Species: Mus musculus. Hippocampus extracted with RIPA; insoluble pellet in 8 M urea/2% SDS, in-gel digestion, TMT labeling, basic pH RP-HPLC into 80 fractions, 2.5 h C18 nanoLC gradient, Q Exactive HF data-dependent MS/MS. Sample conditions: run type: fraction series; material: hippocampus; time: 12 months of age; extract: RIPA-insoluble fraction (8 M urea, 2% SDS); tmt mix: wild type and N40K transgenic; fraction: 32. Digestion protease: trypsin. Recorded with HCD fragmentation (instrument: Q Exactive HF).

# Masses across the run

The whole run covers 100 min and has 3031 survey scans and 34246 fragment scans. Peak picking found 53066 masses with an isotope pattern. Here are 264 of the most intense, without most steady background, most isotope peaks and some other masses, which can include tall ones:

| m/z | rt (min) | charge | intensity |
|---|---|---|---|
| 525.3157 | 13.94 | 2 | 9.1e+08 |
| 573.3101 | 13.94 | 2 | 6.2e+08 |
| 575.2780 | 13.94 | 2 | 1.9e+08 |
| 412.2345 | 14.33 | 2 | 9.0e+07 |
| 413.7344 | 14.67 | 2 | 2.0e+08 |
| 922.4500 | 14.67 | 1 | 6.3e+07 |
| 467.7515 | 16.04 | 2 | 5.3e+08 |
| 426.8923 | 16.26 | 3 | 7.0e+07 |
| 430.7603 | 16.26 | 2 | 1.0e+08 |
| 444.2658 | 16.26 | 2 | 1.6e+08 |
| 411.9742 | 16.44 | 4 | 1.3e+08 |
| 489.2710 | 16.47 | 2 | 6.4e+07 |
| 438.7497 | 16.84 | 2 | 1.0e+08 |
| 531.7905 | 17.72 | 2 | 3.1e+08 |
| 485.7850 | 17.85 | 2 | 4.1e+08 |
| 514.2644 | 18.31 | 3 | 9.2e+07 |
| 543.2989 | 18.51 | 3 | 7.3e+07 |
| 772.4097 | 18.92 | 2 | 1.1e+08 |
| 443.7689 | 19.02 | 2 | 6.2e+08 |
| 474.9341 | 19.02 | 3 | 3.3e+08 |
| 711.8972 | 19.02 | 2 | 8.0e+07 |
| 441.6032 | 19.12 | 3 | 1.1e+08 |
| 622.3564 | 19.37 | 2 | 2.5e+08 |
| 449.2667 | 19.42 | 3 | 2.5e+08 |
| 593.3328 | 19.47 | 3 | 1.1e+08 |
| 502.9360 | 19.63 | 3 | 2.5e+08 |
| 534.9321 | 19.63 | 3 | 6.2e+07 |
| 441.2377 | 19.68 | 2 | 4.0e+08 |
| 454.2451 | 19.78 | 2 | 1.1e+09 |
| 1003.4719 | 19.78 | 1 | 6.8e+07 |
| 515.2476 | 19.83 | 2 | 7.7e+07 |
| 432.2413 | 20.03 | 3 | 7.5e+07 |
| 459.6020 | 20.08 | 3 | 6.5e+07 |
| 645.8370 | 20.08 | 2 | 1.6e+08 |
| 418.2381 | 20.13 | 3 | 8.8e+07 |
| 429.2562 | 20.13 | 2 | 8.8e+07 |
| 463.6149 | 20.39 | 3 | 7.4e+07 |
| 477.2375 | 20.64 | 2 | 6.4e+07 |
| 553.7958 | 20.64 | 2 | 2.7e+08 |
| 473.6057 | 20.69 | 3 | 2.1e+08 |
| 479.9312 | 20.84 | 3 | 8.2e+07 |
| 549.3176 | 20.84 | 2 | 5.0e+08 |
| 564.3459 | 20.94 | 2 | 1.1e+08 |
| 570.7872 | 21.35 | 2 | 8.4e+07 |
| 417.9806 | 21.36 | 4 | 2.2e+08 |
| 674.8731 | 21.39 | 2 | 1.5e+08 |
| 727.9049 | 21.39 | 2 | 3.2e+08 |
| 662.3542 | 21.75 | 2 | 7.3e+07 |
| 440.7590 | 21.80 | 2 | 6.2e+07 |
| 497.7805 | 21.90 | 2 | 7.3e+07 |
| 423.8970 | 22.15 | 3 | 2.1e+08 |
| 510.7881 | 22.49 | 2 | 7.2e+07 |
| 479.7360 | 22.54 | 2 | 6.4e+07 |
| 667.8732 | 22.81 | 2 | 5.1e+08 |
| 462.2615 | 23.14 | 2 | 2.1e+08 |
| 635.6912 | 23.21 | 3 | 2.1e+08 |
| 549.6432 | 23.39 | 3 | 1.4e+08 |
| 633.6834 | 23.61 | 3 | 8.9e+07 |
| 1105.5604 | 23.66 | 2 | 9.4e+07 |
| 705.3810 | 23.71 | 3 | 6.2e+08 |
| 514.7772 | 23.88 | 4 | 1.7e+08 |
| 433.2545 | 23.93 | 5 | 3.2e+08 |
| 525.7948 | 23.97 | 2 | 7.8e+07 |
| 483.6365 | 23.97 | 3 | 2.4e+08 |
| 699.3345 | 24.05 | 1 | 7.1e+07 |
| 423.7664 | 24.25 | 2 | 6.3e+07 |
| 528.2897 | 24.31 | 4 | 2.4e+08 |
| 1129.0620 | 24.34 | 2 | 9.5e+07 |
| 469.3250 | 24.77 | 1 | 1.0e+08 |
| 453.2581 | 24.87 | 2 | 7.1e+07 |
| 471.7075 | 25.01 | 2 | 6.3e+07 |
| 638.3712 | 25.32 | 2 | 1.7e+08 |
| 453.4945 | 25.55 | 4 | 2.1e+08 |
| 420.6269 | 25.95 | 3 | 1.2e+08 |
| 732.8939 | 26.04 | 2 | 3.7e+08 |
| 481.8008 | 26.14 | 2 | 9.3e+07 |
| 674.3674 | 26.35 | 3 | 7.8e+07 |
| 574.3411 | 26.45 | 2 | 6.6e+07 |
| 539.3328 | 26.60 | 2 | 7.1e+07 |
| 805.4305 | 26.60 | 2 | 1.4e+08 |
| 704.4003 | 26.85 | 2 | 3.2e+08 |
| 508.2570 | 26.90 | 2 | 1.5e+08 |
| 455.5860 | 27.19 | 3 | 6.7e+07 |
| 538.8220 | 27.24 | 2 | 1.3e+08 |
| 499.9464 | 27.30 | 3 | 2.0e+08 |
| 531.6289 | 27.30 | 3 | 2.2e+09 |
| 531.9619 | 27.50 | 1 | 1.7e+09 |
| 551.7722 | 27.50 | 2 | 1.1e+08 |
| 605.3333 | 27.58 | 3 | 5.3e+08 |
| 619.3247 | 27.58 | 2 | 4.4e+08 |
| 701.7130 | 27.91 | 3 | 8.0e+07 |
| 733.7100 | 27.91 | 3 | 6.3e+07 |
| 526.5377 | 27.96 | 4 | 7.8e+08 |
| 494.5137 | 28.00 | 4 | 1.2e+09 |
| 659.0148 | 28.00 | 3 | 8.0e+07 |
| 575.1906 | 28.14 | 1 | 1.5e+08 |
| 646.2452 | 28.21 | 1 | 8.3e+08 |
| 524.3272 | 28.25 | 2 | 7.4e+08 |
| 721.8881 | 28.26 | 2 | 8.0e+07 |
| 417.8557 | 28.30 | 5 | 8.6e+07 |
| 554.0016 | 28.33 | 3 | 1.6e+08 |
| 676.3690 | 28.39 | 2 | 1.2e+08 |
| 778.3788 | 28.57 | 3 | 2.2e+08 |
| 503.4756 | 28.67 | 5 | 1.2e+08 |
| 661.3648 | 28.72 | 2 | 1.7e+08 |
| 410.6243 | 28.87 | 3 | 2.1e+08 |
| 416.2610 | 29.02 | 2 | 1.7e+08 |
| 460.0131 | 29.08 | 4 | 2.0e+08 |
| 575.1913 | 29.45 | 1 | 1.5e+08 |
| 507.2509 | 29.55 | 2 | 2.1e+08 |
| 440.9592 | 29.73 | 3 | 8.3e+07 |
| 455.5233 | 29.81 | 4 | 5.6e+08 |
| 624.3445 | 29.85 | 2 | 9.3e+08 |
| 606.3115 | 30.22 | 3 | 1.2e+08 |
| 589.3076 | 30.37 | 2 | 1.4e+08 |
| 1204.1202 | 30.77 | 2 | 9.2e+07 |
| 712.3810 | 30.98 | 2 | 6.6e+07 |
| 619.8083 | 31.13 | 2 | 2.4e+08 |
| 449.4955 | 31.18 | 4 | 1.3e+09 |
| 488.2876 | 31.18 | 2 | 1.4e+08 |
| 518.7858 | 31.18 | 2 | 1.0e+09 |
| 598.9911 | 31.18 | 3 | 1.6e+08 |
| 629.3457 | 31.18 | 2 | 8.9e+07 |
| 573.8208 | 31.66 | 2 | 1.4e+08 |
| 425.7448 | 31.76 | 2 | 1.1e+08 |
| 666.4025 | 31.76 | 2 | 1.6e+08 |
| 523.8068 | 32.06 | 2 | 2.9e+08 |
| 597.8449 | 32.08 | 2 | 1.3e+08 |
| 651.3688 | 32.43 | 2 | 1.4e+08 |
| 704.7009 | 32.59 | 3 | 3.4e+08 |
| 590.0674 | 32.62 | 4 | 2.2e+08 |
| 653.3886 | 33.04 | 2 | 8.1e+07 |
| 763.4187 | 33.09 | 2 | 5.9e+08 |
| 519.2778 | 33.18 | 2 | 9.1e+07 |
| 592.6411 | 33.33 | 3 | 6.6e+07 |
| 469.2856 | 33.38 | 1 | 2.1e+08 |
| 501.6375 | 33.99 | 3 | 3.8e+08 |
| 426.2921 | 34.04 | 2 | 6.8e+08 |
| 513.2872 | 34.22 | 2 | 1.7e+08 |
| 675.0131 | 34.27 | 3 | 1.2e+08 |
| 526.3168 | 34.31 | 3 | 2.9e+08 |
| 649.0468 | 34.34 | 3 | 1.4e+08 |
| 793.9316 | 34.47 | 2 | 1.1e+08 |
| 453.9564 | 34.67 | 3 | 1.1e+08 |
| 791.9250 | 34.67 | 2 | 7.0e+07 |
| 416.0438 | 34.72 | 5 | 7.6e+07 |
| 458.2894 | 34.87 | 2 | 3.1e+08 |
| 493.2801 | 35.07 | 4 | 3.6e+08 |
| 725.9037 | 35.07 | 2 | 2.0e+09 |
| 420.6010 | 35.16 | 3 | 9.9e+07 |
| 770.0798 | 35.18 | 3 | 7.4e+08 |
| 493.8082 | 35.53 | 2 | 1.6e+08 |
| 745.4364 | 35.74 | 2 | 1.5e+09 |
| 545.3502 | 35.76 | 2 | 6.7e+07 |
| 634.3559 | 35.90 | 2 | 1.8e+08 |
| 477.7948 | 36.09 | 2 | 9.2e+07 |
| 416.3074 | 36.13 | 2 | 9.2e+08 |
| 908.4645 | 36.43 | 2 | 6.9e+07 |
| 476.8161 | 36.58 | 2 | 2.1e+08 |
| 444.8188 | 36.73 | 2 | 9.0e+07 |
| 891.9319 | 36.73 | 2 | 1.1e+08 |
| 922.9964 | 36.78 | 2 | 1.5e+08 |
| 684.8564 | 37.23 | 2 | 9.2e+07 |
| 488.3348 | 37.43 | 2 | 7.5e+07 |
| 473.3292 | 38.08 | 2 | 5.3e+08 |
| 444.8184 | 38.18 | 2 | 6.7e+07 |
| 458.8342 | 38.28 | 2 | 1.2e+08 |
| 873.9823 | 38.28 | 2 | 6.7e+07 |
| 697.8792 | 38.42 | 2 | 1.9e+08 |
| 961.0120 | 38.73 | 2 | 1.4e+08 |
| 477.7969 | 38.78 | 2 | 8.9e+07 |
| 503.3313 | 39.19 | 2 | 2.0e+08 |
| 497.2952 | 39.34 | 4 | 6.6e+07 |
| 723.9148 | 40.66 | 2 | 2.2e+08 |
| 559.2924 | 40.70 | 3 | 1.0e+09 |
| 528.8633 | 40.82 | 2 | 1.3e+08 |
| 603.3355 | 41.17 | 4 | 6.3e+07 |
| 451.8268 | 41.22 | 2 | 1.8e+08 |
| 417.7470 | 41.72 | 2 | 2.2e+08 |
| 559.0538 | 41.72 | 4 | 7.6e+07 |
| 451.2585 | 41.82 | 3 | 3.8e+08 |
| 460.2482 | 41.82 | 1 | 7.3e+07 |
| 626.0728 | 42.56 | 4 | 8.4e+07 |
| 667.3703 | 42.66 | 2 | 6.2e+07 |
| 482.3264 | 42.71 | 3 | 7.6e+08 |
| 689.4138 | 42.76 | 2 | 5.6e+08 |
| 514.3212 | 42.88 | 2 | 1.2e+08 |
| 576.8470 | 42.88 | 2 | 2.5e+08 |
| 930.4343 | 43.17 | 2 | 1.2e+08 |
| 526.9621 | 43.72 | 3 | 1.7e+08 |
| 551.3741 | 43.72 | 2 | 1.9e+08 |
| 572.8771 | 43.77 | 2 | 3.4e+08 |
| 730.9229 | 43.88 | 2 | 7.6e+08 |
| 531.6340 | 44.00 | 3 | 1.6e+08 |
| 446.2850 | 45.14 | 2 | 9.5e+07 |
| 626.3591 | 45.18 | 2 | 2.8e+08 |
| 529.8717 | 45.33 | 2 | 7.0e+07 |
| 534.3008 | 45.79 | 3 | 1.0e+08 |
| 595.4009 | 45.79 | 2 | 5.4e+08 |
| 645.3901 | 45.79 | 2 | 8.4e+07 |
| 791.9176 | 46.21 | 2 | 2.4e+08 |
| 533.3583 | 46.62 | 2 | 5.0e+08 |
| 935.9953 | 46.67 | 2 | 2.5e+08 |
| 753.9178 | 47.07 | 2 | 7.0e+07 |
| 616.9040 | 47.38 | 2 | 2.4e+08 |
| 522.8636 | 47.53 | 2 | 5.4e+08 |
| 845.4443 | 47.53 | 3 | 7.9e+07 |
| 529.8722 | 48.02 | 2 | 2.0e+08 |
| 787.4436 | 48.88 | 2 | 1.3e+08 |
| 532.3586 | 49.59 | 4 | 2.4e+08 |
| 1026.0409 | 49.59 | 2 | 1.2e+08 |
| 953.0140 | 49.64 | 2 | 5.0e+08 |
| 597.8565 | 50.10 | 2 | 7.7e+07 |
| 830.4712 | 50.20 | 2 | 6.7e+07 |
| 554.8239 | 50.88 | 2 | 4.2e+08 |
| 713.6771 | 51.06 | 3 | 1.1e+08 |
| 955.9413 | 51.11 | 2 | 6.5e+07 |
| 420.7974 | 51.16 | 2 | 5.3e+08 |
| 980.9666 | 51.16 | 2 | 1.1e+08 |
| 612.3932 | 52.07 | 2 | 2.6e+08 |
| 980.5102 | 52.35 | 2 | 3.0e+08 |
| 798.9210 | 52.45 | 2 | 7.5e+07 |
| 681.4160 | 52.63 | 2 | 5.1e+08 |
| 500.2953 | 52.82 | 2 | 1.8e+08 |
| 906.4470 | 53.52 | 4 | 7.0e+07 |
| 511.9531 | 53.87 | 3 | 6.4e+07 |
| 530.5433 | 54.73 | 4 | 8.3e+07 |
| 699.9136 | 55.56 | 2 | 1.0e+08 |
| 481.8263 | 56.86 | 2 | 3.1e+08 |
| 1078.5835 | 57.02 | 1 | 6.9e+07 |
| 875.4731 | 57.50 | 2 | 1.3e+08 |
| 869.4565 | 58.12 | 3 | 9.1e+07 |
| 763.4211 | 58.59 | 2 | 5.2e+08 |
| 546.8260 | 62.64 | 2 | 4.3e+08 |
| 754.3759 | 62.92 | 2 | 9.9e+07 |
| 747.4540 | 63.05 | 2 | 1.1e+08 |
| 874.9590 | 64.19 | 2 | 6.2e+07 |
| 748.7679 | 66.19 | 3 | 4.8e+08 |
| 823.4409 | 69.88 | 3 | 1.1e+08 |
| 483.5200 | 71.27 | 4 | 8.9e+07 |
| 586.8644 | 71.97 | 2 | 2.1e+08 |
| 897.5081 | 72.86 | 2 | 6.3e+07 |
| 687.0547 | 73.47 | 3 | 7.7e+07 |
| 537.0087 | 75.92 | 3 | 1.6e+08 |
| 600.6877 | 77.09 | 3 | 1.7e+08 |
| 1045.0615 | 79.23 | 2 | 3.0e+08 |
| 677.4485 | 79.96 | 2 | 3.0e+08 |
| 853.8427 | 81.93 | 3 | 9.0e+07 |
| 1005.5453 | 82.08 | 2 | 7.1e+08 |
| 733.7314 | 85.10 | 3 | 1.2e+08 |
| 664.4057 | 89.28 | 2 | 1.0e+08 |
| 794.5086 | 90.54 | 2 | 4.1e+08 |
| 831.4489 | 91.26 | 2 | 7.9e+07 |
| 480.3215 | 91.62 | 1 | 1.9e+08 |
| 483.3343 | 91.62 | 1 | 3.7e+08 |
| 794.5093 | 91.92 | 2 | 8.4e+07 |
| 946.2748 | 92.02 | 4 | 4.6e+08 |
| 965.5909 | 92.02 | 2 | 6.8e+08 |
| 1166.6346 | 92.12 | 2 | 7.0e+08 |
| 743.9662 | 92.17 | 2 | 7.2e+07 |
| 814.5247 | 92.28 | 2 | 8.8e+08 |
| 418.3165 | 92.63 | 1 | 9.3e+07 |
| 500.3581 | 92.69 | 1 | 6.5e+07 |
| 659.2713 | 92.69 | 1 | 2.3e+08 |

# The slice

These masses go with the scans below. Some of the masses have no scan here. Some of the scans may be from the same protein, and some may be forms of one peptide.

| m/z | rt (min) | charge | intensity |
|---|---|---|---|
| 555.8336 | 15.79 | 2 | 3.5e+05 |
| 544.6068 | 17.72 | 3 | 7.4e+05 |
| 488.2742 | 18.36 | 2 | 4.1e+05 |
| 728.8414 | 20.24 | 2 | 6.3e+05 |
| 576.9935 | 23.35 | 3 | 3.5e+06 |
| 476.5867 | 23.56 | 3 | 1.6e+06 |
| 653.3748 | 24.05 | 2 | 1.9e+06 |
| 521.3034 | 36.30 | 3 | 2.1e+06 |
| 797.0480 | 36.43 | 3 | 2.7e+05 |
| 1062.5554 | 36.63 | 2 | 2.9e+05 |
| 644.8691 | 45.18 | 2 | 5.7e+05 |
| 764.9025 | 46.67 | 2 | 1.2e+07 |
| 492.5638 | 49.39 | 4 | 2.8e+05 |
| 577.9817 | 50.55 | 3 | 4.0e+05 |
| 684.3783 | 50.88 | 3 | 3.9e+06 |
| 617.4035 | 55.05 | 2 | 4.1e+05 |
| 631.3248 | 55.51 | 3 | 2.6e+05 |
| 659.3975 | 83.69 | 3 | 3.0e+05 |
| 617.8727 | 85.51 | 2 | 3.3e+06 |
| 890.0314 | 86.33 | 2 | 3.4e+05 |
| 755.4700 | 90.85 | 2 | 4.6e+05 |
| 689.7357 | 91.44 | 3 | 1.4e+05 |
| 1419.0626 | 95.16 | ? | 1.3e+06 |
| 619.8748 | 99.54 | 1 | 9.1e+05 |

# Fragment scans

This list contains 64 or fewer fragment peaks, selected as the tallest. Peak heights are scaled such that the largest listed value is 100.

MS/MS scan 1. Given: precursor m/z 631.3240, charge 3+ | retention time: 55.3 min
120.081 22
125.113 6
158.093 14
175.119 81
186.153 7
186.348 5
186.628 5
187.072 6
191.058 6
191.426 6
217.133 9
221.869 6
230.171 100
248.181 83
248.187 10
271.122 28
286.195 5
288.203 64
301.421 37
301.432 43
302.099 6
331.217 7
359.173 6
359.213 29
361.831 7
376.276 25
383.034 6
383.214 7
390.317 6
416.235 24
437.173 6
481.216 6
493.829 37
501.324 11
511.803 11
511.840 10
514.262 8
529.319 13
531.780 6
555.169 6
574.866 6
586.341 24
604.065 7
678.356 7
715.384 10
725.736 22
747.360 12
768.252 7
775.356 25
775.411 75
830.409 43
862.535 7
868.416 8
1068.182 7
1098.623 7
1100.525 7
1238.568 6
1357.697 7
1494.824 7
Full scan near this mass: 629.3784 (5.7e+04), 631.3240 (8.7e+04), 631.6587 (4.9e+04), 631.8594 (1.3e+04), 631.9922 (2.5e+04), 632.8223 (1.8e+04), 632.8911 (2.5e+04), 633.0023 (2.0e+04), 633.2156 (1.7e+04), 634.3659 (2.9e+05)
Putative peptide: [TMT6plex]-EGLGEDMRPFNELR [firm, 99%]
Protein: Protein TANC1 (Tanc1, Q0VGY8)
Annotation: [(175.12, "y1"), (288.20, "y2"), (678.36, "y5"), (775.41, "y6"), (531.78, "y8++"), (359.21, "b1"), (416.24, "b2"), (529.32, "b3"), (586.34, "b4"), (715.38, "b5"), (830.41, "b6"), (158.09, "y1-NH3"), (514.26, "y4-NH3"), (1100.53, "b8-NH3"), (331.22, "a1"), (501.32, "a3"), (187.07, "int GE"), (302.10, "int GED"), (359.17, "int PFN"), (120.08, "immonium F"), (230.17, "cleaved tag")]

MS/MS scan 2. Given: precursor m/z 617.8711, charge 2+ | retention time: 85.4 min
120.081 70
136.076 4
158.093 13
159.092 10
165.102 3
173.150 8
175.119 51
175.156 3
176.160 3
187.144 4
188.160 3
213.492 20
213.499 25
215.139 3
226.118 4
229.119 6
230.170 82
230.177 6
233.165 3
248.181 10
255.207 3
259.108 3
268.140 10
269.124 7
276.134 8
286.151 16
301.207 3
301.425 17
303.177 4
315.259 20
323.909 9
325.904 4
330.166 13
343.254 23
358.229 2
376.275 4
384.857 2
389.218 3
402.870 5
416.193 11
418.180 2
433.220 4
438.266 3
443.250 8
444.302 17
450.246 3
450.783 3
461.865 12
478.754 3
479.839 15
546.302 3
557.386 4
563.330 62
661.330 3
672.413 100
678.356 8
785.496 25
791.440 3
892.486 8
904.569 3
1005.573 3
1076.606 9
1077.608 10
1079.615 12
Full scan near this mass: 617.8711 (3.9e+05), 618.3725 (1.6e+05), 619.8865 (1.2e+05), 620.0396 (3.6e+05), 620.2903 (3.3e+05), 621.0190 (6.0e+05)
Putative peptide: [TMT6plex]-LTLDLFQR [firm, 99%]
Protein: Protein TANC1 (Tanc1, Q0VGY8)
Annotation: [(175.12, "y1"), (303.18, "y2"), (450.25, "y3"), (563.33, "y4"), (678.36, "y5"), (791.44, "y6"), (892.49, "y7"), (343.25, "b1"), (444.30, "b2"), (557.39, "b3"), (672.41, "b4"), (785.50, "b5"), (158.09, "y1-NH3"), (286.15, "y2-NH3"), (433.22, "y3-NH3"), (546.30, "y4-NH3"), (661.33, "y5-NH3"), (315.26, "a1"), (187.14, "int TL-CO"), (215.14, "int TL"), (229.12, "int LD"), (276.13, "int FQ"), (330.17, "int TLD"), (389.22, "int LFQ"), (443.25, "int TLDL"), (120.08, "immonium F"), (230.17, "cleaved tag")]

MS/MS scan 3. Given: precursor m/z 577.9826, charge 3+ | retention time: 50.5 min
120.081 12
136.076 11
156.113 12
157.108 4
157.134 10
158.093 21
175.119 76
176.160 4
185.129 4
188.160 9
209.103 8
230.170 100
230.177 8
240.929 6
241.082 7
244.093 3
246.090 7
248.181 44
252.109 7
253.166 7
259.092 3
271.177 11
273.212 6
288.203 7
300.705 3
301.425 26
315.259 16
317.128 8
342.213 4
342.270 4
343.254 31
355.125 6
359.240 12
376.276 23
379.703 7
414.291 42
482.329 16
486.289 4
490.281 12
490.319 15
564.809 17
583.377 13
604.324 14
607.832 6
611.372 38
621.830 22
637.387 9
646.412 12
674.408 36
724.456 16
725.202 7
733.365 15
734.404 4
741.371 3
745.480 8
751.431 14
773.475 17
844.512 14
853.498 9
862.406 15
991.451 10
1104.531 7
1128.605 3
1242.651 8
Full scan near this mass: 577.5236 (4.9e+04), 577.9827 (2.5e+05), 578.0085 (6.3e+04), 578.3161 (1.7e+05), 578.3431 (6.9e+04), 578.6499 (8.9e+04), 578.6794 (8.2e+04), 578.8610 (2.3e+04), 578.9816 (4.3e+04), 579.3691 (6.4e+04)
Putative peptide: [TMT6plex]-LRELEEENMALR [firm, 99%]
Protein: Trafficking protein, kinesin binding 2 (Trak2, Q6P9N8)
Annotation: [(175.12, "y1"), (288.20, "y2"), (359.24, "y3"), (490.28, "y4"), (604.32, "y5"), (733.37, "y6"), (862.41, "y7"), (991.45, "y8"), (1104.53, "y9"), (343.25, "b1"), (1128.61, "b7"), (564.81, "b7++"), (1242.65, "b8"), (621.83, "b8++"), (157.11, "y1-H2O"), (158.09, "y1-NH3"), (271.18, "y2-NH3"), (342.21, "y3-NH3"), (482.33, "b2-NH3"), (611.37, "b3-NH3"), (724.46, "b4-NH3"), (853.50, "b5-NH3"), (315.26, "a1"), (157.13, "int AL-CO"), (185.13, "int AL"), (241.08, "int EE-H2O"), (244.09, "int EN"), (246.09, "int NM"), (259.09, "int EE"), (317.13, "int NMA"), (230.17, "cleaved tag")]

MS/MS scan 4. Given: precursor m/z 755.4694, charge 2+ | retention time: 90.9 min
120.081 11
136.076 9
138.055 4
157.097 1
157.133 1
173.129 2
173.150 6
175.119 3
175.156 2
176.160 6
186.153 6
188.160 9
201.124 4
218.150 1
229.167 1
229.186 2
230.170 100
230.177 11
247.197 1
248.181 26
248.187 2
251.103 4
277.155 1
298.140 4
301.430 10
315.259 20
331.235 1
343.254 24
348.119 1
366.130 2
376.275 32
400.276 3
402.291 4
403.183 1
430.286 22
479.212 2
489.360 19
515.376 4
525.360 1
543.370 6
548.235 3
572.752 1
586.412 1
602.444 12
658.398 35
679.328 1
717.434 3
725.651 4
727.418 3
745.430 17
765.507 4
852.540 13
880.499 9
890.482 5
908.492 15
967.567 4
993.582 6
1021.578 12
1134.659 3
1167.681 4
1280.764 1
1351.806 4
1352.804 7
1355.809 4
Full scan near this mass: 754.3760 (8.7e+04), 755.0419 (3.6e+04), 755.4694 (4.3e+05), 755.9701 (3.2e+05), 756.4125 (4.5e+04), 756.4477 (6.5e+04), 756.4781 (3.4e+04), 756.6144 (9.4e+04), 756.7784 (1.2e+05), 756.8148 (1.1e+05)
Putative peptide: [TMT6plex]-LSLDSYLLK[TMT6plex] [firm, 99%]
Protein: Guanine nucleotide exchange factor DBS (Mcf2l, E9PXE2)
Annotation: [(376.28, "y1"), (489.36, "y2"), (602.44, "y3"), (765.51, "y4"), (852.54, "y5"), (967.57, "y6"), (1167.68, "y8"), (343.25, "b1"), (430.29, "b2"), (543.37, "b3"), (658.40, "b4"), (745.43, "b5"), (908.49, "b6"), (1021.58, "b7"), (1134.66, "b8"), (525.36, "b3-H2O"), (727.42, "b5-H2O"), (890.48, "b6-H2O"), (315.26, "a1"), (402.29, "a2"), (515.38, "a3"), (717.43, "a5"), (880.50, "a6"), (993.58, "a7"), (173.13, "int SL-CO"), (201.12, "int SL"), (251.10, "int SY"), (277.16, "int YL"), (348.12, "int DSY-H2O"), (366.13, "int DSY"), (403.18, "int SLDS"), (479.21, "int LDSY"), (136.08, "immonium Y"), (230.17, "cleaved tag")]

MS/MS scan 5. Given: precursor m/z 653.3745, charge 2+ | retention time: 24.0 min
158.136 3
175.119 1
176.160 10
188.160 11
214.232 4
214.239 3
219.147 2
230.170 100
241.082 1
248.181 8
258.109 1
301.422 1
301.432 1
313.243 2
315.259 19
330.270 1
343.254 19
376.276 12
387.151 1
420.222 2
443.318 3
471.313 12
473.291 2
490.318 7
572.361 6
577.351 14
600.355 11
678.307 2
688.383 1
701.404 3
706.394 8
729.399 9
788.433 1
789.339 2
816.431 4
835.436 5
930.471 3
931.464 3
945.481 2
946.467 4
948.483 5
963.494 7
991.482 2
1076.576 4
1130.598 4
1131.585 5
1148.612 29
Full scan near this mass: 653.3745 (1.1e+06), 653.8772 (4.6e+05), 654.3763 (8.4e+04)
Putative peptide: [TMT6plex]-IQEESNK[TMT6plex] [firm, 99%]
Annotation: [(376.28, "y1"), (490.32, "y2"), (577.35, "y3"), (706.39, "y4"), (835.44, "y5"), (963.49, "y6"), (343.25, "b1"), (471.31, "b2"), (600.36, "b3"), (729.40, "b4"), (816.43, "b5"), (930.47, "b6"), (473.29, "y2-NH3"), (688.38, "y4-H2O"), (945.48, "y6-H2O"), (946.47, "y6-NH3"), (315.26, "a1"), (443.32, "a2"), (572.36, "a3"), (701.40, "a4"), (788.43, "a5"), (258.11, "int QE"), (387.15, "int QEE"), (230.17, "cleaved tag")]

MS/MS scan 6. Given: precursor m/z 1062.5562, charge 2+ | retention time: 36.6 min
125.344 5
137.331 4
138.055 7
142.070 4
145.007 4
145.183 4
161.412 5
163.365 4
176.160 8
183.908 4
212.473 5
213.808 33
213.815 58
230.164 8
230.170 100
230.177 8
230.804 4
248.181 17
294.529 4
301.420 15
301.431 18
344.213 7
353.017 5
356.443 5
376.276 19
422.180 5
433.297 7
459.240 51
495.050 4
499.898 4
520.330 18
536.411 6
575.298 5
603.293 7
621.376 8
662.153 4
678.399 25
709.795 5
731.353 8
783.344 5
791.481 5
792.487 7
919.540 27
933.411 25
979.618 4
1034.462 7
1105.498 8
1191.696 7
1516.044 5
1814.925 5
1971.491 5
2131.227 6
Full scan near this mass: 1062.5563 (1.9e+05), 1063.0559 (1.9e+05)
Putative peptide: [TMT6plex]-NDGSQSDTAVGALGTSGK[TMT6plex] selected as M+1 [firm, 99%]
Protein: Regulating synaptic membrane exocytosis protein 2 (Rims2, Q9EQZ7)
Annotation: [(376.28, "y1"), (433.30, "y2"), (520.33, "y3"), (621.38, "y4"), (678.40, "y5"), (791.48, "y6"), (919.54, "y8"), (344.21, "b1"), (459.24, "b2"), (603.29, "b4"), (731.35, "b5"), (933.41, "b7"), (1034.46, "b8"), (1105.50, "b9"), (575.30, "a4"), (230.17, "cleaved tag"), (792.49, "y6 isotope")]

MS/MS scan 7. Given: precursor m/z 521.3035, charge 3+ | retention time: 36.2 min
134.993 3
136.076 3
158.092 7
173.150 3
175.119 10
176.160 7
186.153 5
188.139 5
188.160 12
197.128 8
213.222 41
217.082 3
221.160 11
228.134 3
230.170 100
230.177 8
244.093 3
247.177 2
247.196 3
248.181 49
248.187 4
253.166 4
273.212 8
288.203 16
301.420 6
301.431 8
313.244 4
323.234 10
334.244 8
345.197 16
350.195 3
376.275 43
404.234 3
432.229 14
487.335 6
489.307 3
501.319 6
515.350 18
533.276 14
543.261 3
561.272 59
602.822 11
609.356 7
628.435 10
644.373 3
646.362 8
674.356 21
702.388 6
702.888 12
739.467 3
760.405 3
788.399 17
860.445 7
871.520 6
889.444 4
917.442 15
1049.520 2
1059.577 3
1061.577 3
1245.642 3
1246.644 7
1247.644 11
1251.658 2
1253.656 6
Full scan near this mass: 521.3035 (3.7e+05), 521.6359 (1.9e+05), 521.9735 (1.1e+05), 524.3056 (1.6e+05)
Putative peptide: [TMT6plex]-DSELNELRK[TMT6plex] [firm, 99%]
Protein: Neuron navigator 2 (Nav2, V9GXT3)
Annotation: [(376.28, "y1"), (323.23, "y3++"), (501.32, "y6++"), (609.36, "y8++"), (345.20, "b1"), (432.23, "b2"), (561.27, "b3"), (674.36, "b4"), (788.40, "b5"), (917.44, "b6"), (515.35, "y2-NH3"), (628.44, "y3-NH3"), (871.52, "y5-NH3"), (543.26, "b3-H2O"), (404.23, "a2"), (533.28, "a3"), (646.36, "a4"), (760.41, "a5"), (889.44, "a6"), (230.17, "cleaved tag")]

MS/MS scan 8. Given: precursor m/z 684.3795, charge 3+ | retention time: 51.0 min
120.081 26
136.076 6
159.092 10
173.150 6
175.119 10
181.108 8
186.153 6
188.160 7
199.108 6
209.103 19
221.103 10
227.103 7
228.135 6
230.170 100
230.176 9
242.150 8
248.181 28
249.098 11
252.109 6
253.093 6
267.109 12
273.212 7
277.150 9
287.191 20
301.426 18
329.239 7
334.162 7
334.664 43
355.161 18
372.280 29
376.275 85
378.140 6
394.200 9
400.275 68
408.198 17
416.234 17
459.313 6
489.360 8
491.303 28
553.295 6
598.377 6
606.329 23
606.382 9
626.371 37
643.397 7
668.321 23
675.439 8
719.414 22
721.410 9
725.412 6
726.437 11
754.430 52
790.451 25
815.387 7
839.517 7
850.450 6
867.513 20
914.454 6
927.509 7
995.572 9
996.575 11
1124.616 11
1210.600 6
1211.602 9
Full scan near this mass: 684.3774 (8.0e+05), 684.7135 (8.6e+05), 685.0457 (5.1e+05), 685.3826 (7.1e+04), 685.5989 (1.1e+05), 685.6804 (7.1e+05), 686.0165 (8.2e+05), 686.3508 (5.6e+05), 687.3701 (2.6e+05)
Putative peptide: [TMT6plex]-GLPEQLQEHAIDDK[TMT6plex] [firm, 99%]
Protein: Scaffold attachment factor B1 (Safb, D3YXK2)
Annotation: [(376.28, "y1"), (491.30, "y2"), (606.33, "y3"), (719.41, "y4"), (790.45, "y5"), (927.51, "y6"), (287.19, "b1"), (400.28, "b2"), (626.37, "b4"), (754.43, "b5"), (867.51, "b6"), (995.57, "b7"), (1124.62, "b8"), (372.28, "a2"), (598.38, "a4"), (726.44, "a5"), (839.52, "a6"), (181.11, "int HA-CO"), (199.11, "int PE-CO"), (209.10, "int HA"), (227.10, "int PE"), (242.15, "int QL"), (249.10, "int EH-H2O"), (267.11, "int EH"), (355.16, "int PEQ"), (230.17, "cleaved tag")]

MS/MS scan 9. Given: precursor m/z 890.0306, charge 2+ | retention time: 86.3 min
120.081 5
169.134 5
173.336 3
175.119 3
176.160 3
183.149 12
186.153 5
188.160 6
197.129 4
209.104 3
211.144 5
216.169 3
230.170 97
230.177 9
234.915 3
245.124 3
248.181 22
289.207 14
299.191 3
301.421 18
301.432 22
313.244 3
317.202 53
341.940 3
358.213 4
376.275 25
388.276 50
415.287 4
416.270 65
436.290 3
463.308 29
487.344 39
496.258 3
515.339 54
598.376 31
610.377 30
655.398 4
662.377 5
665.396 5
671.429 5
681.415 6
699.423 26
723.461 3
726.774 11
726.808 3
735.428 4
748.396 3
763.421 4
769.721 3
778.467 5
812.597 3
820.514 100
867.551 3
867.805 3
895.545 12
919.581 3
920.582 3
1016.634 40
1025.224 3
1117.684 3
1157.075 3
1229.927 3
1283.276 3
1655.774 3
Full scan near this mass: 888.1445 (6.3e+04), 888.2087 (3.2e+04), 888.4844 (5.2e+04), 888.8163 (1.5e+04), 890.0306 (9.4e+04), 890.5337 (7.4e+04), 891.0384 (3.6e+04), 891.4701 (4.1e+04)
Putative peptide: [TMT6plex]-SVVM[Oxidation]TPVPLFSK[TMT6plex] [firm, 99%]
Protein: Cyclin-G-associated kinase (Gak, Q99KY4)
Annotation: [(376.28, "y1"), (463.31, "y2"), (610.38, "y3"), (723.46, "y4"), (820.51, "y5"), (919.58, "y6"), (1016.63, "y7"), (1117.68, "y8"), (317.20, "b1"), (416.27, "b2"), (515.34, "b3"), (662.38, "b4"), (763.42, "b5"), (598.38, "b4-CH4SO"), (699.42, "b5-CH4SO"), (895.55, "b7-CH4SO"), (289.21, "a1"), (388.28, "a2"), (487.34, "a3"), (735.43, "a5"), (169.13, "int PV-CO"), (183.15, "int PL-CO"), (197.13, "int PV"), (211.14, "int PL"), (358.21, "int PLF"), (120.08, "immonium F"), (230.17, "cleaved tag"), (920.58, "y6 isotope")]

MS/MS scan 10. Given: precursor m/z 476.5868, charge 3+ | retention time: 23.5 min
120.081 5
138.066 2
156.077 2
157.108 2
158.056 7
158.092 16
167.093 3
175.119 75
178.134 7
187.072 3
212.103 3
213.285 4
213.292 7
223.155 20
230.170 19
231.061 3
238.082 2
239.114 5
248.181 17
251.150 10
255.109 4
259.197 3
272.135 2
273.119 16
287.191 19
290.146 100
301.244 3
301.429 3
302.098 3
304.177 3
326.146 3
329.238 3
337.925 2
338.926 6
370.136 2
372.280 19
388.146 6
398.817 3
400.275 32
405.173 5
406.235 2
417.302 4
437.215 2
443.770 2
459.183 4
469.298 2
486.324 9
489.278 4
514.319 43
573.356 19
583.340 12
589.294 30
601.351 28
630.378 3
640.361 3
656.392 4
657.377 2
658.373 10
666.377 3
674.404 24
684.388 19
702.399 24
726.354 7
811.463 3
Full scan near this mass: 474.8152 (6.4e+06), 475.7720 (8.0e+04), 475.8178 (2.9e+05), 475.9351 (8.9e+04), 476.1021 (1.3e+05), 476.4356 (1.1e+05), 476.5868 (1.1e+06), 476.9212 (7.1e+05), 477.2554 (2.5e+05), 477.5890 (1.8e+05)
Putative peptide: [TMT6plex]-GLNSTHIADDR [firm, 99%]
Protein: LETM1 domain-containing protein 1 (Letmd1, Q924L1)
Annotation: [(175.12, "y1"), (290.15, "y2"), (405.17, "y3"), (589.29, "y5"), (726.35, "y6"), (287.19, "b1"), (400.28, "b2"), (514.32, "b3"), (601.35, "b4"), (702.40, "b5"), (157.11, "y1-H2O"), (158.09, "y1-NH3"), (272.14, "y2-H2O"), (273.12, "y2-NH3"), (388.15, "y3-NH3"), (459.18, "y4-NH3"), (583.34, "b4-H2O"), (684.39, "b5-H2O"), (259.20, "a1"), (372.28, "a2"), (486.32, "a3"), (573.36, "a4"), (674.40, "a5"), (187.07, "int AD"), (223.16, "int HI-CO"), (231.06, "int DD"), (239.11, "int TH"), (251.15, "int HI"), (302.10, "int ADD"), (326.15, "int STH"), (437.22, "int HIAD"), (230.17, "cleaved tag")]

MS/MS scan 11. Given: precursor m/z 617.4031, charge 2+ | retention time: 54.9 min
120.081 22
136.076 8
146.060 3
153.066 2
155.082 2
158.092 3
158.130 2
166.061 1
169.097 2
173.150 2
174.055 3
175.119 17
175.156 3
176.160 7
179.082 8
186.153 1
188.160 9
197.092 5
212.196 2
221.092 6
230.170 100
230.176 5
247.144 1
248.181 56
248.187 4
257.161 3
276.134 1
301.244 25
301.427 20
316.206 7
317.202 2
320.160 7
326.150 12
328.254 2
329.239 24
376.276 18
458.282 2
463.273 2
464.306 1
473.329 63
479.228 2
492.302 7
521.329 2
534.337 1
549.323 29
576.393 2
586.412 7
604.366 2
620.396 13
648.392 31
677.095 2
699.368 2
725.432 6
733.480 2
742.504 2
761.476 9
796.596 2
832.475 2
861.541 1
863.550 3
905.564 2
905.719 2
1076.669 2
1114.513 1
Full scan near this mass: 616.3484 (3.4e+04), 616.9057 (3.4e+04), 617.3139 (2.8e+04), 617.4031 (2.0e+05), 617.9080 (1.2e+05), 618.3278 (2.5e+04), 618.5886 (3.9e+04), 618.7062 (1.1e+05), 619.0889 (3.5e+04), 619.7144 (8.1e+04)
Putative peptide: [TMT6plex]-IASFIPK[TMT6plex] [good, 90%]
Protein: Neuron navigator 2 (Nav2, V9GXT3)
Annotation: [(376.28, "y1"), (473.33, "y2"), (586.41, "y3"), (733.48, "y4"), (648.39, "b4"), (761.48, "b5"), (620.40, "a4"), (120.08, "immonium F"), (230.17, "cleaved tag")]

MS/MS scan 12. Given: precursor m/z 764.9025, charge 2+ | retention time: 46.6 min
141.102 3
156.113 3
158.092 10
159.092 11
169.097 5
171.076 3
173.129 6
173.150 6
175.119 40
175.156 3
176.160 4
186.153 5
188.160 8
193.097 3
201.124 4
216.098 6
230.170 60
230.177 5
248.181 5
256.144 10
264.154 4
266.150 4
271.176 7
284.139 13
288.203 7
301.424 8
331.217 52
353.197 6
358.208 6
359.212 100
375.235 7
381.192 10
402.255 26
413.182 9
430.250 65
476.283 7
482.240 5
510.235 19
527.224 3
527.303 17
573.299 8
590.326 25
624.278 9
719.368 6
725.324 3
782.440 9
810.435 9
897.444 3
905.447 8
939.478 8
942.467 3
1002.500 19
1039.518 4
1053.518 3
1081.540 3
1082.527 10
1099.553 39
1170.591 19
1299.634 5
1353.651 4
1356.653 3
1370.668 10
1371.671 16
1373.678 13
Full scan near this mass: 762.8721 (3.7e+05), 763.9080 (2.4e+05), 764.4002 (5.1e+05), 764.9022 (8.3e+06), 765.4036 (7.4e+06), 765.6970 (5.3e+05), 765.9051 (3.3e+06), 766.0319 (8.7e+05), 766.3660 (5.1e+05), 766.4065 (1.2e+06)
Putative peptide: [TMT6plex]-EAPPWENTSLR [firm, 99%]
Protein: Cyclin-G-associated kinase (Gak, Q99KY4)
Annotation: [(175.12, "y1"), (288.20, "y2"), (375.24, "y3"), (476.28, "y4"), (590.33, "y5"), (719.37, "y6"), (905.45, "y7"), (1002.50, "y8"), (1099.55, "y9"), (1170.59, "y10"), (359.21, "b1"), (430.25, "b2"), (527.30, "b3"), (810.44, "b5"), (939.48, "b6"), (1053.52, "b7"), (158.09, "y1-NH3"), (271.18, "y2-NH3"), (358.21, "y3-NH3"), (573.30, "y5-NH3"), (1081.54, "y9-H2O"), (1082.53, "y9-NH3"), (331.22, "a1"), (402.26, "a2"), (782.44, "a5"), (141.10, "int AP-CO"), (169.10, "int AP"), (173.13, "int SL-CO"), (201.12, "int SL"), (216.10, "int NT"), (256.14, "int PW-CO"), (266.15, "int APP"), (284.14, "int PW"), (381.19, "int PPW"), (413.18, "int PWE"), (510.24, "int PPWE"), (527.22, "int PWEN"), (624.28, "int PPWEN"), (725.32, "int PPWENT"), (159.09, "immonium W"), (230.17, "cleaved tag")]

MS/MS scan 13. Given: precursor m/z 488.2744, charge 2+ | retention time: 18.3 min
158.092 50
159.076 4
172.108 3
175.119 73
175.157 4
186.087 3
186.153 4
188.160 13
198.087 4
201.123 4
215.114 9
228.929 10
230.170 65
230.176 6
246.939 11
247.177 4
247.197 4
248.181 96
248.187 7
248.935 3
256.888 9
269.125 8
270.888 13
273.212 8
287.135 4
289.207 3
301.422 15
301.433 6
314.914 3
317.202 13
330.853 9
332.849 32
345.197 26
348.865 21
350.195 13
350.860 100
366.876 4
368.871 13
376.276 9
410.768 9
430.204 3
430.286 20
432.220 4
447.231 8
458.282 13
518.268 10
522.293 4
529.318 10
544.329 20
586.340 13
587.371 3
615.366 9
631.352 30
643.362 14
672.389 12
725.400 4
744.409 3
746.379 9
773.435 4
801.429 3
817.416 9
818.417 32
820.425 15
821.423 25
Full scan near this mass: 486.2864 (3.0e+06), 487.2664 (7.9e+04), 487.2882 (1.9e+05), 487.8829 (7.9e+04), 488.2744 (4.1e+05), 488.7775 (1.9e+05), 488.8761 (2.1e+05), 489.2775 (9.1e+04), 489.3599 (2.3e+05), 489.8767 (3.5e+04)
Putative peptide: [TMT6plex]-DLAGGTGR [firm, 99%]
Protein: F-BAR and double SH3 domains protein 1 (Fchsd1, Q6PFY1)
Annotation: [(175.12, "y1"), (447.23, "y5"), (518.27, "y6"), (631.35, "y7"), (345.20, "b1"), (458.28, "b2"), (529.32, "b3"), (586.34, "b4"), (643.36, "b5"), (744.41, "b6"), (801.43, "b7"), (158.09, "y1-NH3"), (215.11, "y2-NH3"), (430.20, "y5-NH3"), (317.20, "a1"), (430.29, "a2"), (615.37, "a5"), (773.44, "a7"), (186.09, "int AGG"), (287.14, "int AGGT"), (230.17, "cleaved tag")]

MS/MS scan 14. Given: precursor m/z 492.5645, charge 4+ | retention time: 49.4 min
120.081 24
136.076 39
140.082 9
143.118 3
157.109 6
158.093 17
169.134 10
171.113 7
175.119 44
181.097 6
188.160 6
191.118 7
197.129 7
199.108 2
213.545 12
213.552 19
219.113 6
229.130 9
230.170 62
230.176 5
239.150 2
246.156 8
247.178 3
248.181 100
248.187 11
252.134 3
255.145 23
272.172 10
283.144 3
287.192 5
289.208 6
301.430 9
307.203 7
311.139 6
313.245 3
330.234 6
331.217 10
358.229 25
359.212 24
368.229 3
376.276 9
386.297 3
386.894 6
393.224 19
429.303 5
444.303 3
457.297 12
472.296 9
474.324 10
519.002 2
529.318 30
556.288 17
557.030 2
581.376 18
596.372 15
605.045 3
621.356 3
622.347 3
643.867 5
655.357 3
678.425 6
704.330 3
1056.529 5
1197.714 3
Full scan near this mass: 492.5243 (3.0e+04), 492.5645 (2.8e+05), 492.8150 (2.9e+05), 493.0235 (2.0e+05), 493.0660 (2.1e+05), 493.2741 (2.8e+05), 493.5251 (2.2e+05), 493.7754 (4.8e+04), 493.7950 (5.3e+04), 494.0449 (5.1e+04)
Putative peptide: [TMT6plex]-GAVRPTAFK[TMT6plex]PVLPR [firm, 99%]
Protein: Leucine zipper putative tumor suppressor 1 (Lzts1, P60853)
Annotation: [(175.12, "y1"), (272.17, "y2"), (581.38, "y5"), (287.19, "b1"), (358.23, "b2"), (457.30, "b3"), (307.20, "b4++"), (157.11, "y1-H2O"), (158.09, "y1-NH3"), (255.15, "y2-NH3"), (368.23, "y3-NH3"), (596.37, "b4-NH3"), (330.23, "a2"), (429.30, "a3"), (120.08, "immonium F"), (230.17, "cleaved tag")]

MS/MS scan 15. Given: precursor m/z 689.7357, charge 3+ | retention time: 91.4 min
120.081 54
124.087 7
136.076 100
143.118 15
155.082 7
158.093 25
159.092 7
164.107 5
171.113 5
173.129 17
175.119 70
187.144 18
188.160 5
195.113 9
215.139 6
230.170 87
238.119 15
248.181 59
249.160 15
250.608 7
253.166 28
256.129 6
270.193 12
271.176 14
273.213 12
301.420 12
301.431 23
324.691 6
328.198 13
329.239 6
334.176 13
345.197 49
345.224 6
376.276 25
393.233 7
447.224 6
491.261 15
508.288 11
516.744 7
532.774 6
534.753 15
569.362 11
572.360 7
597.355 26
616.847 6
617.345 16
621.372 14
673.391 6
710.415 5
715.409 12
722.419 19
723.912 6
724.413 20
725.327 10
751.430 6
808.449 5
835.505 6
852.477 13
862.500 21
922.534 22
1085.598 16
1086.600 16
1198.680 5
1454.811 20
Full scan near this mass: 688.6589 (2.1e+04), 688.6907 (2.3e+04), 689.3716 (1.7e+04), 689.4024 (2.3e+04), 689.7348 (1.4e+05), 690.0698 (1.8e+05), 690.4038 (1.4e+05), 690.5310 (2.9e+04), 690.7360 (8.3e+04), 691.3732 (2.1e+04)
Putative peptide: [TMT6plex]-DLRPGTLYSLTLYGLR [firm, 99%]
Protein: Tenascin XB (Tnxb, A0A5F8MPH8)
Annotation: [(175.12, "y1"), (345.22, "y3"), (508.29, "y4"), (621.37, "y5"), (722.42, "y6"), (835.51, "y7"), (922.53, "y8"), (1085.60, "y9"), (1198.68, "y10"), (345.20, "b1"), (616.85, "b9++"), (673.39, "b10++"), (723.91, "b11++"), (158.09, "y1-NH3"), (270.19, "y2-H2O"), (271.18, "y2-NH3"), (328.20, "y3-NH3"), (491.26, "y4-NH3"), (597.36, "b3-NH3"), (751.43, "b5-NH3"), (852.48, "b6-NH3"), (143.12, "int GL-CO"), (155.08, "int PG"), (171.11, "int GL"), (187.14, "int TL-CO"), (215.14, "int TL"), (238.12, "int PGT-H2O"), (256.13, "int PGT"), (334.18, "int LYG"), (136.08, "immonium Y"), (230.17, "cleaved tag"), (1086.60, "y9 isotope")]

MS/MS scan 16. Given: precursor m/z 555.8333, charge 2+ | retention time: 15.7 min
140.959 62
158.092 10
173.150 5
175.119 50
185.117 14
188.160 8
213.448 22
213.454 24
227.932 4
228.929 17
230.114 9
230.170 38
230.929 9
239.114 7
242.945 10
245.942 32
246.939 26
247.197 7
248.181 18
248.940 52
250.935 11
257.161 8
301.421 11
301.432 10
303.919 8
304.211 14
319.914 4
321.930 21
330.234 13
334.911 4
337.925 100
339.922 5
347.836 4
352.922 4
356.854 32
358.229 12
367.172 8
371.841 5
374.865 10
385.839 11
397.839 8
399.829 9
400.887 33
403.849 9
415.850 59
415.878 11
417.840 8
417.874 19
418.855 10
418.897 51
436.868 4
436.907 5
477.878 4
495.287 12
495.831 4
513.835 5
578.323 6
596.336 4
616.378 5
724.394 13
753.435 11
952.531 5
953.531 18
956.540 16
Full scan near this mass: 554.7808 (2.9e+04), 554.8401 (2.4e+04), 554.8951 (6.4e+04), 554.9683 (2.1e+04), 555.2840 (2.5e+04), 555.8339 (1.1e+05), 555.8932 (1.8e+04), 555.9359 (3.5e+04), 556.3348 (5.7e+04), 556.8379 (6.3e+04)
Putative peptide: [TMT6plex]-QHTQIVR [good, 90%]
Protein: E3 ubiquitin-protein ligase MIB1 (Mib1, Q80SY4)
Annotation: [(175.12, "y1"), (616.38, "y5"), (753.44, "y6"), (358.23, "b1"), (495.29, "b2"), (596.34, "b3"), (724.39, "b4"), (158.09, "y1-NH3"), (257.16, "y2-NH3"), (578.32, "b3-H2O"), (330.23, "a1"), (230.17, "cleaved tag")]

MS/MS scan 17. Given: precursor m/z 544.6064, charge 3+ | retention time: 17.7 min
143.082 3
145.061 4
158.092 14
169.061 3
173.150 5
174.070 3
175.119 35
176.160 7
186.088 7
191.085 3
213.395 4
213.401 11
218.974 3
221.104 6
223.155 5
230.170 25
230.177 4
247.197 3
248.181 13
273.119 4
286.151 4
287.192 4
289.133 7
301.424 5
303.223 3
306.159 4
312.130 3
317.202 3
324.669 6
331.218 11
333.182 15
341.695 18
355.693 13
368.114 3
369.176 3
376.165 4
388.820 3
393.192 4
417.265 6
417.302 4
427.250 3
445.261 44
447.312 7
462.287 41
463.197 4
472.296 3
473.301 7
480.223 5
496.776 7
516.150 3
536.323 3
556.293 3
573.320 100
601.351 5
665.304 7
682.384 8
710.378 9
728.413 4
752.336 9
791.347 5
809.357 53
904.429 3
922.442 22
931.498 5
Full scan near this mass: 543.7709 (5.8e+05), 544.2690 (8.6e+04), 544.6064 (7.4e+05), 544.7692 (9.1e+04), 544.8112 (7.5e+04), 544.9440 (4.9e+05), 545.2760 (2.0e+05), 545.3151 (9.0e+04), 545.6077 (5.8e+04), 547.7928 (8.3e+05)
Putative peptide: [TMT6plex]-TNQHLGSGQSSMR [good, 90%]
Protein: Protein TANC1 (Tanc1, Q0VGY8)
Annotation: [(175.12, "y1"), (306.16, "y2"), (393.19, "y3"), (480.22, "y4"), (665.30, "y6"), (752.34, "y7"), (809.36, "y8"), (922.44, "y9"), (331.22, "b1"), (445.26, "b2"), (573.32, "b3"), (710.38, "b4"), (355.69, "b4++"), (158.09, "y1-NH3"), (289.13, "y2-NH3"), (376.17, "y3-NH3"), (463.20, "y4-NH3"), (791.35, "y8-H2O"), (904.43, "y9-H2O"), (427.25, "b2-H2O"), (556.29, "b3-NH3"), (303.22, "a1"), (417.27, "a2"), (682.38, "a4"), (145.06, "int GS"), (186.09, "int GQ"), (273.12, "int SGQ"), (230.17, "cleaved tag")]

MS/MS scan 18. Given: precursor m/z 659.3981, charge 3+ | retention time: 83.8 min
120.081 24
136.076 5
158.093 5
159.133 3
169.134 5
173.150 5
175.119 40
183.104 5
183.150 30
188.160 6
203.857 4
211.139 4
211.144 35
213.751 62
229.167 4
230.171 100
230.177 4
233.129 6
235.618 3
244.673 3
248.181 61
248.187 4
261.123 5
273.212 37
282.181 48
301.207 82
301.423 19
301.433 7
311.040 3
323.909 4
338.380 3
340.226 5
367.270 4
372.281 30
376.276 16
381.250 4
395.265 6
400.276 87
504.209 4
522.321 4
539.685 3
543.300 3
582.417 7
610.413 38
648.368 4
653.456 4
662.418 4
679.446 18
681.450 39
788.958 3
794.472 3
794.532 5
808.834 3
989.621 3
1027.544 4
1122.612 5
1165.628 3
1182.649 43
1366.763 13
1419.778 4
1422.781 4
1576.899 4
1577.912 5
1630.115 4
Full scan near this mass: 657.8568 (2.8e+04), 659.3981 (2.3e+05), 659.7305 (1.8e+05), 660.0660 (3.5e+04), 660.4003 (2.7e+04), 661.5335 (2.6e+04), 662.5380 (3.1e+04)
Putative peptide: [TMT6plex]-AVPLALPYQDFK[TMT6plex]R [firm, 99%]
Protein: Tau-tubulin kinase 1 (Ttbk1, Q6PCN3)
Annotation: [(175.12, "y1"), (679.45, "y3"), (340.23, "y3++"), (794.47, "y4"), (543.30, "y6++"), (1182.65, "y7"), (648.37, "y8++"), (1366.76, "y9"), (1576.90, "y11"), (788.96, "y11++"), (301.21, "b1"), (400.28, "b2"), (610.41, "b4"), (681.45, "b5"), (794.53, "b6"), (158.09, "y1-NH3"), (662.42, "y3-NH3"), (1165.63, "y7-NH3"), (273.21, "a1"), (372.28, "a2"), (582.42, "a4"), (653.46, "a5"), (183.15, "int PL-CO"), (211.14, "int PL"), (233.13, "int PY-CO"), (261.12, "int PY"), (282.18, "int PLA"), (381.25, "int VPLA"), (395.27, "int PLAL"), (504.21, "int PYQD"), (120.08, "immonium F"), (136.08, "immonium Y"), (230.17, "cleaved tag"), (1577.91, "y11 isotope")]

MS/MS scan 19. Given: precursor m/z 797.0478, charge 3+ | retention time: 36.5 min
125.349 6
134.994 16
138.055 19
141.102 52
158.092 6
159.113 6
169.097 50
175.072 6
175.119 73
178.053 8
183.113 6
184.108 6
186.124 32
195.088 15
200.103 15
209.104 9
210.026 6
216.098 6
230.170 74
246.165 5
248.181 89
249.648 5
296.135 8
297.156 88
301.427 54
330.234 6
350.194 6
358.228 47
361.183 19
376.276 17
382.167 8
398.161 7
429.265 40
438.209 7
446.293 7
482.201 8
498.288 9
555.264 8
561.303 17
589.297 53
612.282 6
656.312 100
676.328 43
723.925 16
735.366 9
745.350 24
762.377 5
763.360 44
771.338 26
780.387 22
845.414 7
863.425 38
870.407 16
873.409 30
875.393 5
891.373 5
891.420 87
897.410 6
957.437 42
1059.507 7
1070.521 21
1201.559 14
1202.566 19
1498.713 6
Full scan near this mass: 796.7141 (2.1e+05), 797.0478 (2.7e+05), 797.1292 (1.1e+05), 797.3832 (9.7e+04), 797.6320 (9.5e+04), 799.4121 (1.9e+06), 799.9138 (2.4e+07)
Putative peptide: [TMT6plex]-QAC[Carbamidomethyl]SSQPAQMLSVDTGHADR selected as M+1 [firm, 98%]
Protein: Tau-tubulin kinase 1 (Ttbk1, Q6PCN3)
Annotation: [(175.12, "y1"), (361.18, "y3"), (555.26, "y5"), (656.31, "y6"), (771.34, "y7"), (870.41, "y8"), (957.44, "y9"), (1070.52, "y10"), (1201.56, "y11"), (358.23, "b1"), (429.27, "b2"), (589.30, "b3"), (676.33, "b4"), (763.36, "b5"), (891.42, "b6"), (1059.51, "b8"), (158.09, "y1-NH3"), (745.35, "b5-H2O"), (873.41, "b6-H2O"), (330.23, "a1"), (561.30, "a3"), (735.37, "a5"), (863.43, "a6"), (141.10, "int PA-CO"), (169.10, "int PA"), (175.07, "int SS"), (195.09, "int GH"), (200.10, "int AQ"), (209.10, "int HA"), (216.10, "int SQ"), (296.14, "int TGH"), (297.16, "int QPA"), (230.17, "cleaved tag"), (1202.57, "y11 isotope")]

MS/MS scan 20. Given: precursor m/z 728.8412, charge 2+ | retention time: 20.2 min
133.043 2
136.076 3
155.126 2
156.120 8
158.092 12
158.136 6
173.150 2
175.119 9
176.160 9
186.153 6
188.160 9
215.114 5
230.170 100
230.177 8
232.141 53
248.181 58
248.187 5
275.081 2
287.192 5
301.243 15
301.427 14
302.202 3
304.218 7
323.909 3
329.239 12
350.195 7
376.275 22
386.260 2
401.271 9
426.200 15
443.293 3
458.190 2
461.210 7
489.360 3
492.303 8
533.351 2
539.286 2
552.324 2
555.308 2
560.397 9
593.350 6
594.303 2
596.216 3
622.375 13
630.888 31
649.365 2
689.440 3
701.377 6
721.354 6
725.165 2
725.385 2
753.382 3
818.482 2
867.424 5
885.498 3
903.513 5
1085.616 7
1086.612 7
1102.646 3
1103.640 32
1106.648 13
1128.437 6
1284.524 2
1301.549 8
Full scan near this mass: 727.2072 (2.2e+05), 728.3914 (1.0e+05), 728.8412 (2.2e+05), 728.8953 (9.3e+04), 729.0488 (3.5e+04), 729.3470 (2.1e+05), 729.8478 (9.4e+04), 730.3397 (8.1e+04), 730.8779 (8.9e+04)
Putative peptide: [TMT6plex]-VYTC[Carbamidomethyl]NENDGR [firm, 99%]
Protein: FRAS1-related extracellular matrix protein 2 (Frem2, Q6NVD0)
Annotation: [(175.12, "y1"), (232.14, "y2"), (461.21, "y4"), (1128.44, "y9"), (329.24, "b1"), (492.30, "b2"), (593.35, "b3"), (753.38, "b4"), (867.42, "b5"), (158.09, "y1-NH3"), (215.11, "y2-NH3"), (301.24, "a1"), (725.39, "a4"), (133.04, "immonium C(cam)"), (136.08, "immonium Y"), (230.17, "cleaved tag")]

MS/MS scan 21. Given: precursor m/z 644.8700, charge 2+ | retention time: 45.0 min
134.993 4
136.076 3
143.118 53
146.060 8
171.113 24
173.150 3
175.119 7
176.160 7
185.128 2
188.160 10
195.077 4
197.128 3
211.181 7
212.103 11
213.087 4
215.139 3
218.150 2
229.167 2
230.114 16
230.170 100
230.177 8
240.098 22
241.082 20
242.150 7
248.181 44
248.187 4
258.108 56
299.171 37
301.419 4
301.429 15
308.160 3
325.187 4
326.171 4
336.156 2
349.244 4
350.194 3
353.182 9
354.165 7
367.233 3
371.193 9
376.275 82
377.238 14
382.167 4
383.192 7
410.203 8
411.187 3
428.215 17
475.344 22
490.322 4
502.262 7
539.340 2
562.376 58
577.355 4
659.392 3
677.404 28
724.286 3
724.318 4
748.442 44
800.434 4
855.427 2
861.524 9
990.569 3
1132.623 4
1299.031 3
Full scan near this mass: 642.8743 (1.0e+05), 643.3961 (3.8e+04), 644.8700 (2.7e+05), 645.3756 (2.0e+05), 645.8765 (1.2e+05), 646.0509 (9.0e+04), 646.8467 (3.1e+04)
Putative peptide: GIQEIADSVK[TMT6plex] [firm, 99%]
Protein: Pyruvate dehydrogenase protein X component, mitochondrial (Pdhx, Q8BKZ9)
Annotation: [(376.28, "y1"), (475.34, "y2"), (562.38, "y3"), (677.40, "y4"), (748.44, "y5"), (861.52, "y6"), (990.57, "y7"), (171.11, "b2"), (299.17, "b3"), (428.22, "b4"), (659.39, "y4-H2O"), (410.20, "b4-H2O"), (411.19, "b4-NH3"), (143.12, "a2"), (185.13, "int IA"), (230.11, "int QE-CO"), (240.10, "int QE-H2O"), (242.15, "int IQ"), (258.11, "int QE"), (353.18, "int IQE-H2O"), (371.19, "int IQE"), (230.17, "cleaved tag")]

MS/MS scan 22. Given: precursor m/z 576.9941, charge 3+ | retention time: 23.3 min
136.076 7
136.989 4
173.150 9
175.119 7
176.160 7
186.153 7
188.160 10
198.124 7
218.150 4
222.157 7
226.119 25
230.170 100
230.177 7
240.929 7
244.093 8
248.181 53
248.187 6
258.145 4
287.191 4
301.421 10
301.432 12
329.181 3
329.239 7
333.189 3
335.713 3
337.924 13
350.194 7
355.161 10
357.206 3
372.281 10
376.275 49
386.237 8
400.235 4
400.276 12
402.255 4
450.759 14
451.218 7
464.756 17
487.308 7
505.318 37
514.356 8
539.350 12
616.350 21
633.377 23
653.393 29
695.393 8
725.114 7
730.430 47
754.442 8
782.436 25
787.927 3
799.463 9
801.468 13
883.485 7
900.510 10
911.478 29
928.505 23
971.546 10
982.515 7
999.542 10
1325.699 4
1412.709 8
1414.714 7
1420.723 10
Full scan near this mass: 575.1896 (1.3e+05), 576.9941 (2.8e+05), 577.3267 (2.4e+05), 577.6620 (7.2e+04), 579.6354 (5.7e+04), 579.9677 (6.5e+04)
Putative peptide: [TMT6plex]-GLRNEEAPQEK[TMT6plex] [firm, 99%]
Protein: Regulating synaptic membrane exocytosis protein 2 (Rims2, Q9EQZ7)
Annotation: [(376.28, "y1"), (505.32, "y2"), (633.38, "y3"), (730.43, "y4"), (801.47, "y5"), (287.19, "b1"), (400.28, "b2"), (335.71, "b4++"), (799.46, "b5"), (400.24, "b5++"), (928.51, "b6"), (464.76, "b6++"), (999.54, "b7"), (487.31, "y2-H2O"), (616.35, "y3-NH3"), (357.21, "y4-NH3++"), (539.35, "b3-NH3"), (653.39, "b4-NH3"), (782.44, "b5-NH3"), (911.48, "b6-NH3"), (982.52, "b7-NH3"), (372.28, "a2"), (900.51, "a6"), (971.55, "a7"), (198.12, "int PQ-CO"), (226.12, "int PQ"), (244.09, "int NE"), (355.16, "int PQE"), (230.17, "cleaved tag")]

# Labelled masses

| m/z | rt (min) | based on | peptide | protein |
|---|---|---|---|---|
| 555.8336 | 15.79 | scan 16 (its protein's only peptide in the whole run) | [TMT6plex]-QHTQIVR | Mib1 (rests on one peptide) |
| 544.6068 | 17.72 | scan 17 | [TMT6plex]-TNQHLGSGQSSMR | Tanc1 |
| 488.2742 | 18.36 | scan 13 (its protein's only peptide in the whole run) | [TMT6plex]-DLAGGTGR | Fchsd1 (rests on one peptide) |
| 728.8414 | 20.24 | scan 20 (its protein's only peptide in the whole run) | [TMT6plex]-VYTC[Carbamidomethyl]NENDGR | Frem2 (rests on one peptide) |
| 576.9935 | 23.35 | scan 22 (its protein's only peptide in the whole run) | [TMT6plex]-GLRNEEAPQEK[TMT6plex] | Rims2 (rests on one peptide) |
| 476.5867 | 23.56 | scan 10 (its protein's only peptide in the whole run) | [TMT6plex]-GLNSTHIADDR | Letmd1 (rests on one peptide) |
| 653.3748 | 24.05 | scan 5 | [TMT6plex]-IQEESNK[TMT6plex] | - |
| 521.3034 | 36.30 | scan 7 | [TMT6plex]-DSELNELRK[TMT6plex] | Nav2 |
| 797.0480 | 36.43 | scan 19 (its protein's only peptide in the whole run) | [TMT6plex]-QAC[Carbamidomethyl]SSQPAQMLSVDTGHADR selected as M+1 | Ttbk1 (rests on one peptide) |
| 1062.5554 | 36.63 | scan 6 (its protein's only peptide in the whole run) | [TMT6plex]-NDGSQSDTAVGALGTSGK[TMT6plex] selected as M+1 | Rims2 (rests on one peptide) |
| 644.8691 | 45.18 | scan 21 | GIQEIADSVK[TMT6plex] | Pdhx |
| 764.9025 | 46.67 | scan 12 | [TMT6plex]-EAPPWENTSLR | Gak |
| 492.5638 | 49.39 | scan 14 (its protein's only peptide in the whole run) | [TMT6plex]-GAVRPTAFK[TMT6plex]PVLPR | Lzts1 (rests on one peptide) |
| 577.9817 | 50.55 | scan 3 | [TMT6plex]-LRELEEENMALR | Trak2 |
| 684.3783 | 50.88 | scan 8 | [TMT6plex]-GLPEQLQEHAIDDK[TMT6plex] | Safb |
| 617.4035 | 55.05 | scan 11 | [TMT6plex]-IASFIPK[TMT6plex] | Nav2 |
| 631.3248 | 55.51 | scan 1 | [TMT6plex]-EGLGEDMRPFNELR | Tanc1 |
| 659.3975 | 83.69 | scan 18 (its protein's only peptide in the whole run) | [TMT6plex]-AVPLALPYQDFK[TMT6plex]R | Ttbk1 (rests on one peptide) |
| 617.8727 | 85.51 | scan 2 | [TMT6plex]-LTLDLFQR | Tanc1 |
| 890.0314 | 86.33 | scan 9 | [TMT6plex]-SVVM[Oxidation]TPVPLFSK[TMT6plex] | Gak |
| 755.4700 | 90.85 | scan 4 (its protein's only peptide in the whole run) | [TMT6plex]-LSLDSYLLK[TMT6plex] | Mcf2l (rests on one peptide) |
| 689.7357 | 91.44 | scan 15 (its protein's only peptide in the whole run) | [TMT6plex]-DLRPGTLYSLTLYGLR | Tnxb (rests on one peptide) |
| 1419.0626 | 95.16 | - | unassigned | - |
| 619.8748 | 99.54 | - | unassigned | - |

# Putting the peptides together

- Scans 1, 2 and 17: 3 peptides of Protein TANC1 (Tanc1, Q0VGY8). These scans cover residues 706-713, 1319-1332 and 1533-1545 of its 1856 residues.
- Scans 6 and 22: 2 peptides of Regulating synaptic membrane exocytosis protein 2 (Rims2, Q9EQZ7). These scans cover residues 209-219 and 1246-1263 of its 1530 residues.
- Scans 7 and 11: 2 peptides of Neuron navigator 2 (Nav2, V9GXT3). These scans cover residues 485-491 and 1629-1637 of its 2371 residues.
- Scans 9 and 12: 2 peptides of Cyclin-G-associated kinase (Gak, Q99KY4). These scans cover residues 577-588 and 716-726 of its 1305 residues.
- Scans 18 and 19: 2 peptides of Tau-tubulin kinase 1 (Ttbk1, Q6PCN3). These scans cover residues 488-507 and 679-691 of its 1308 residues.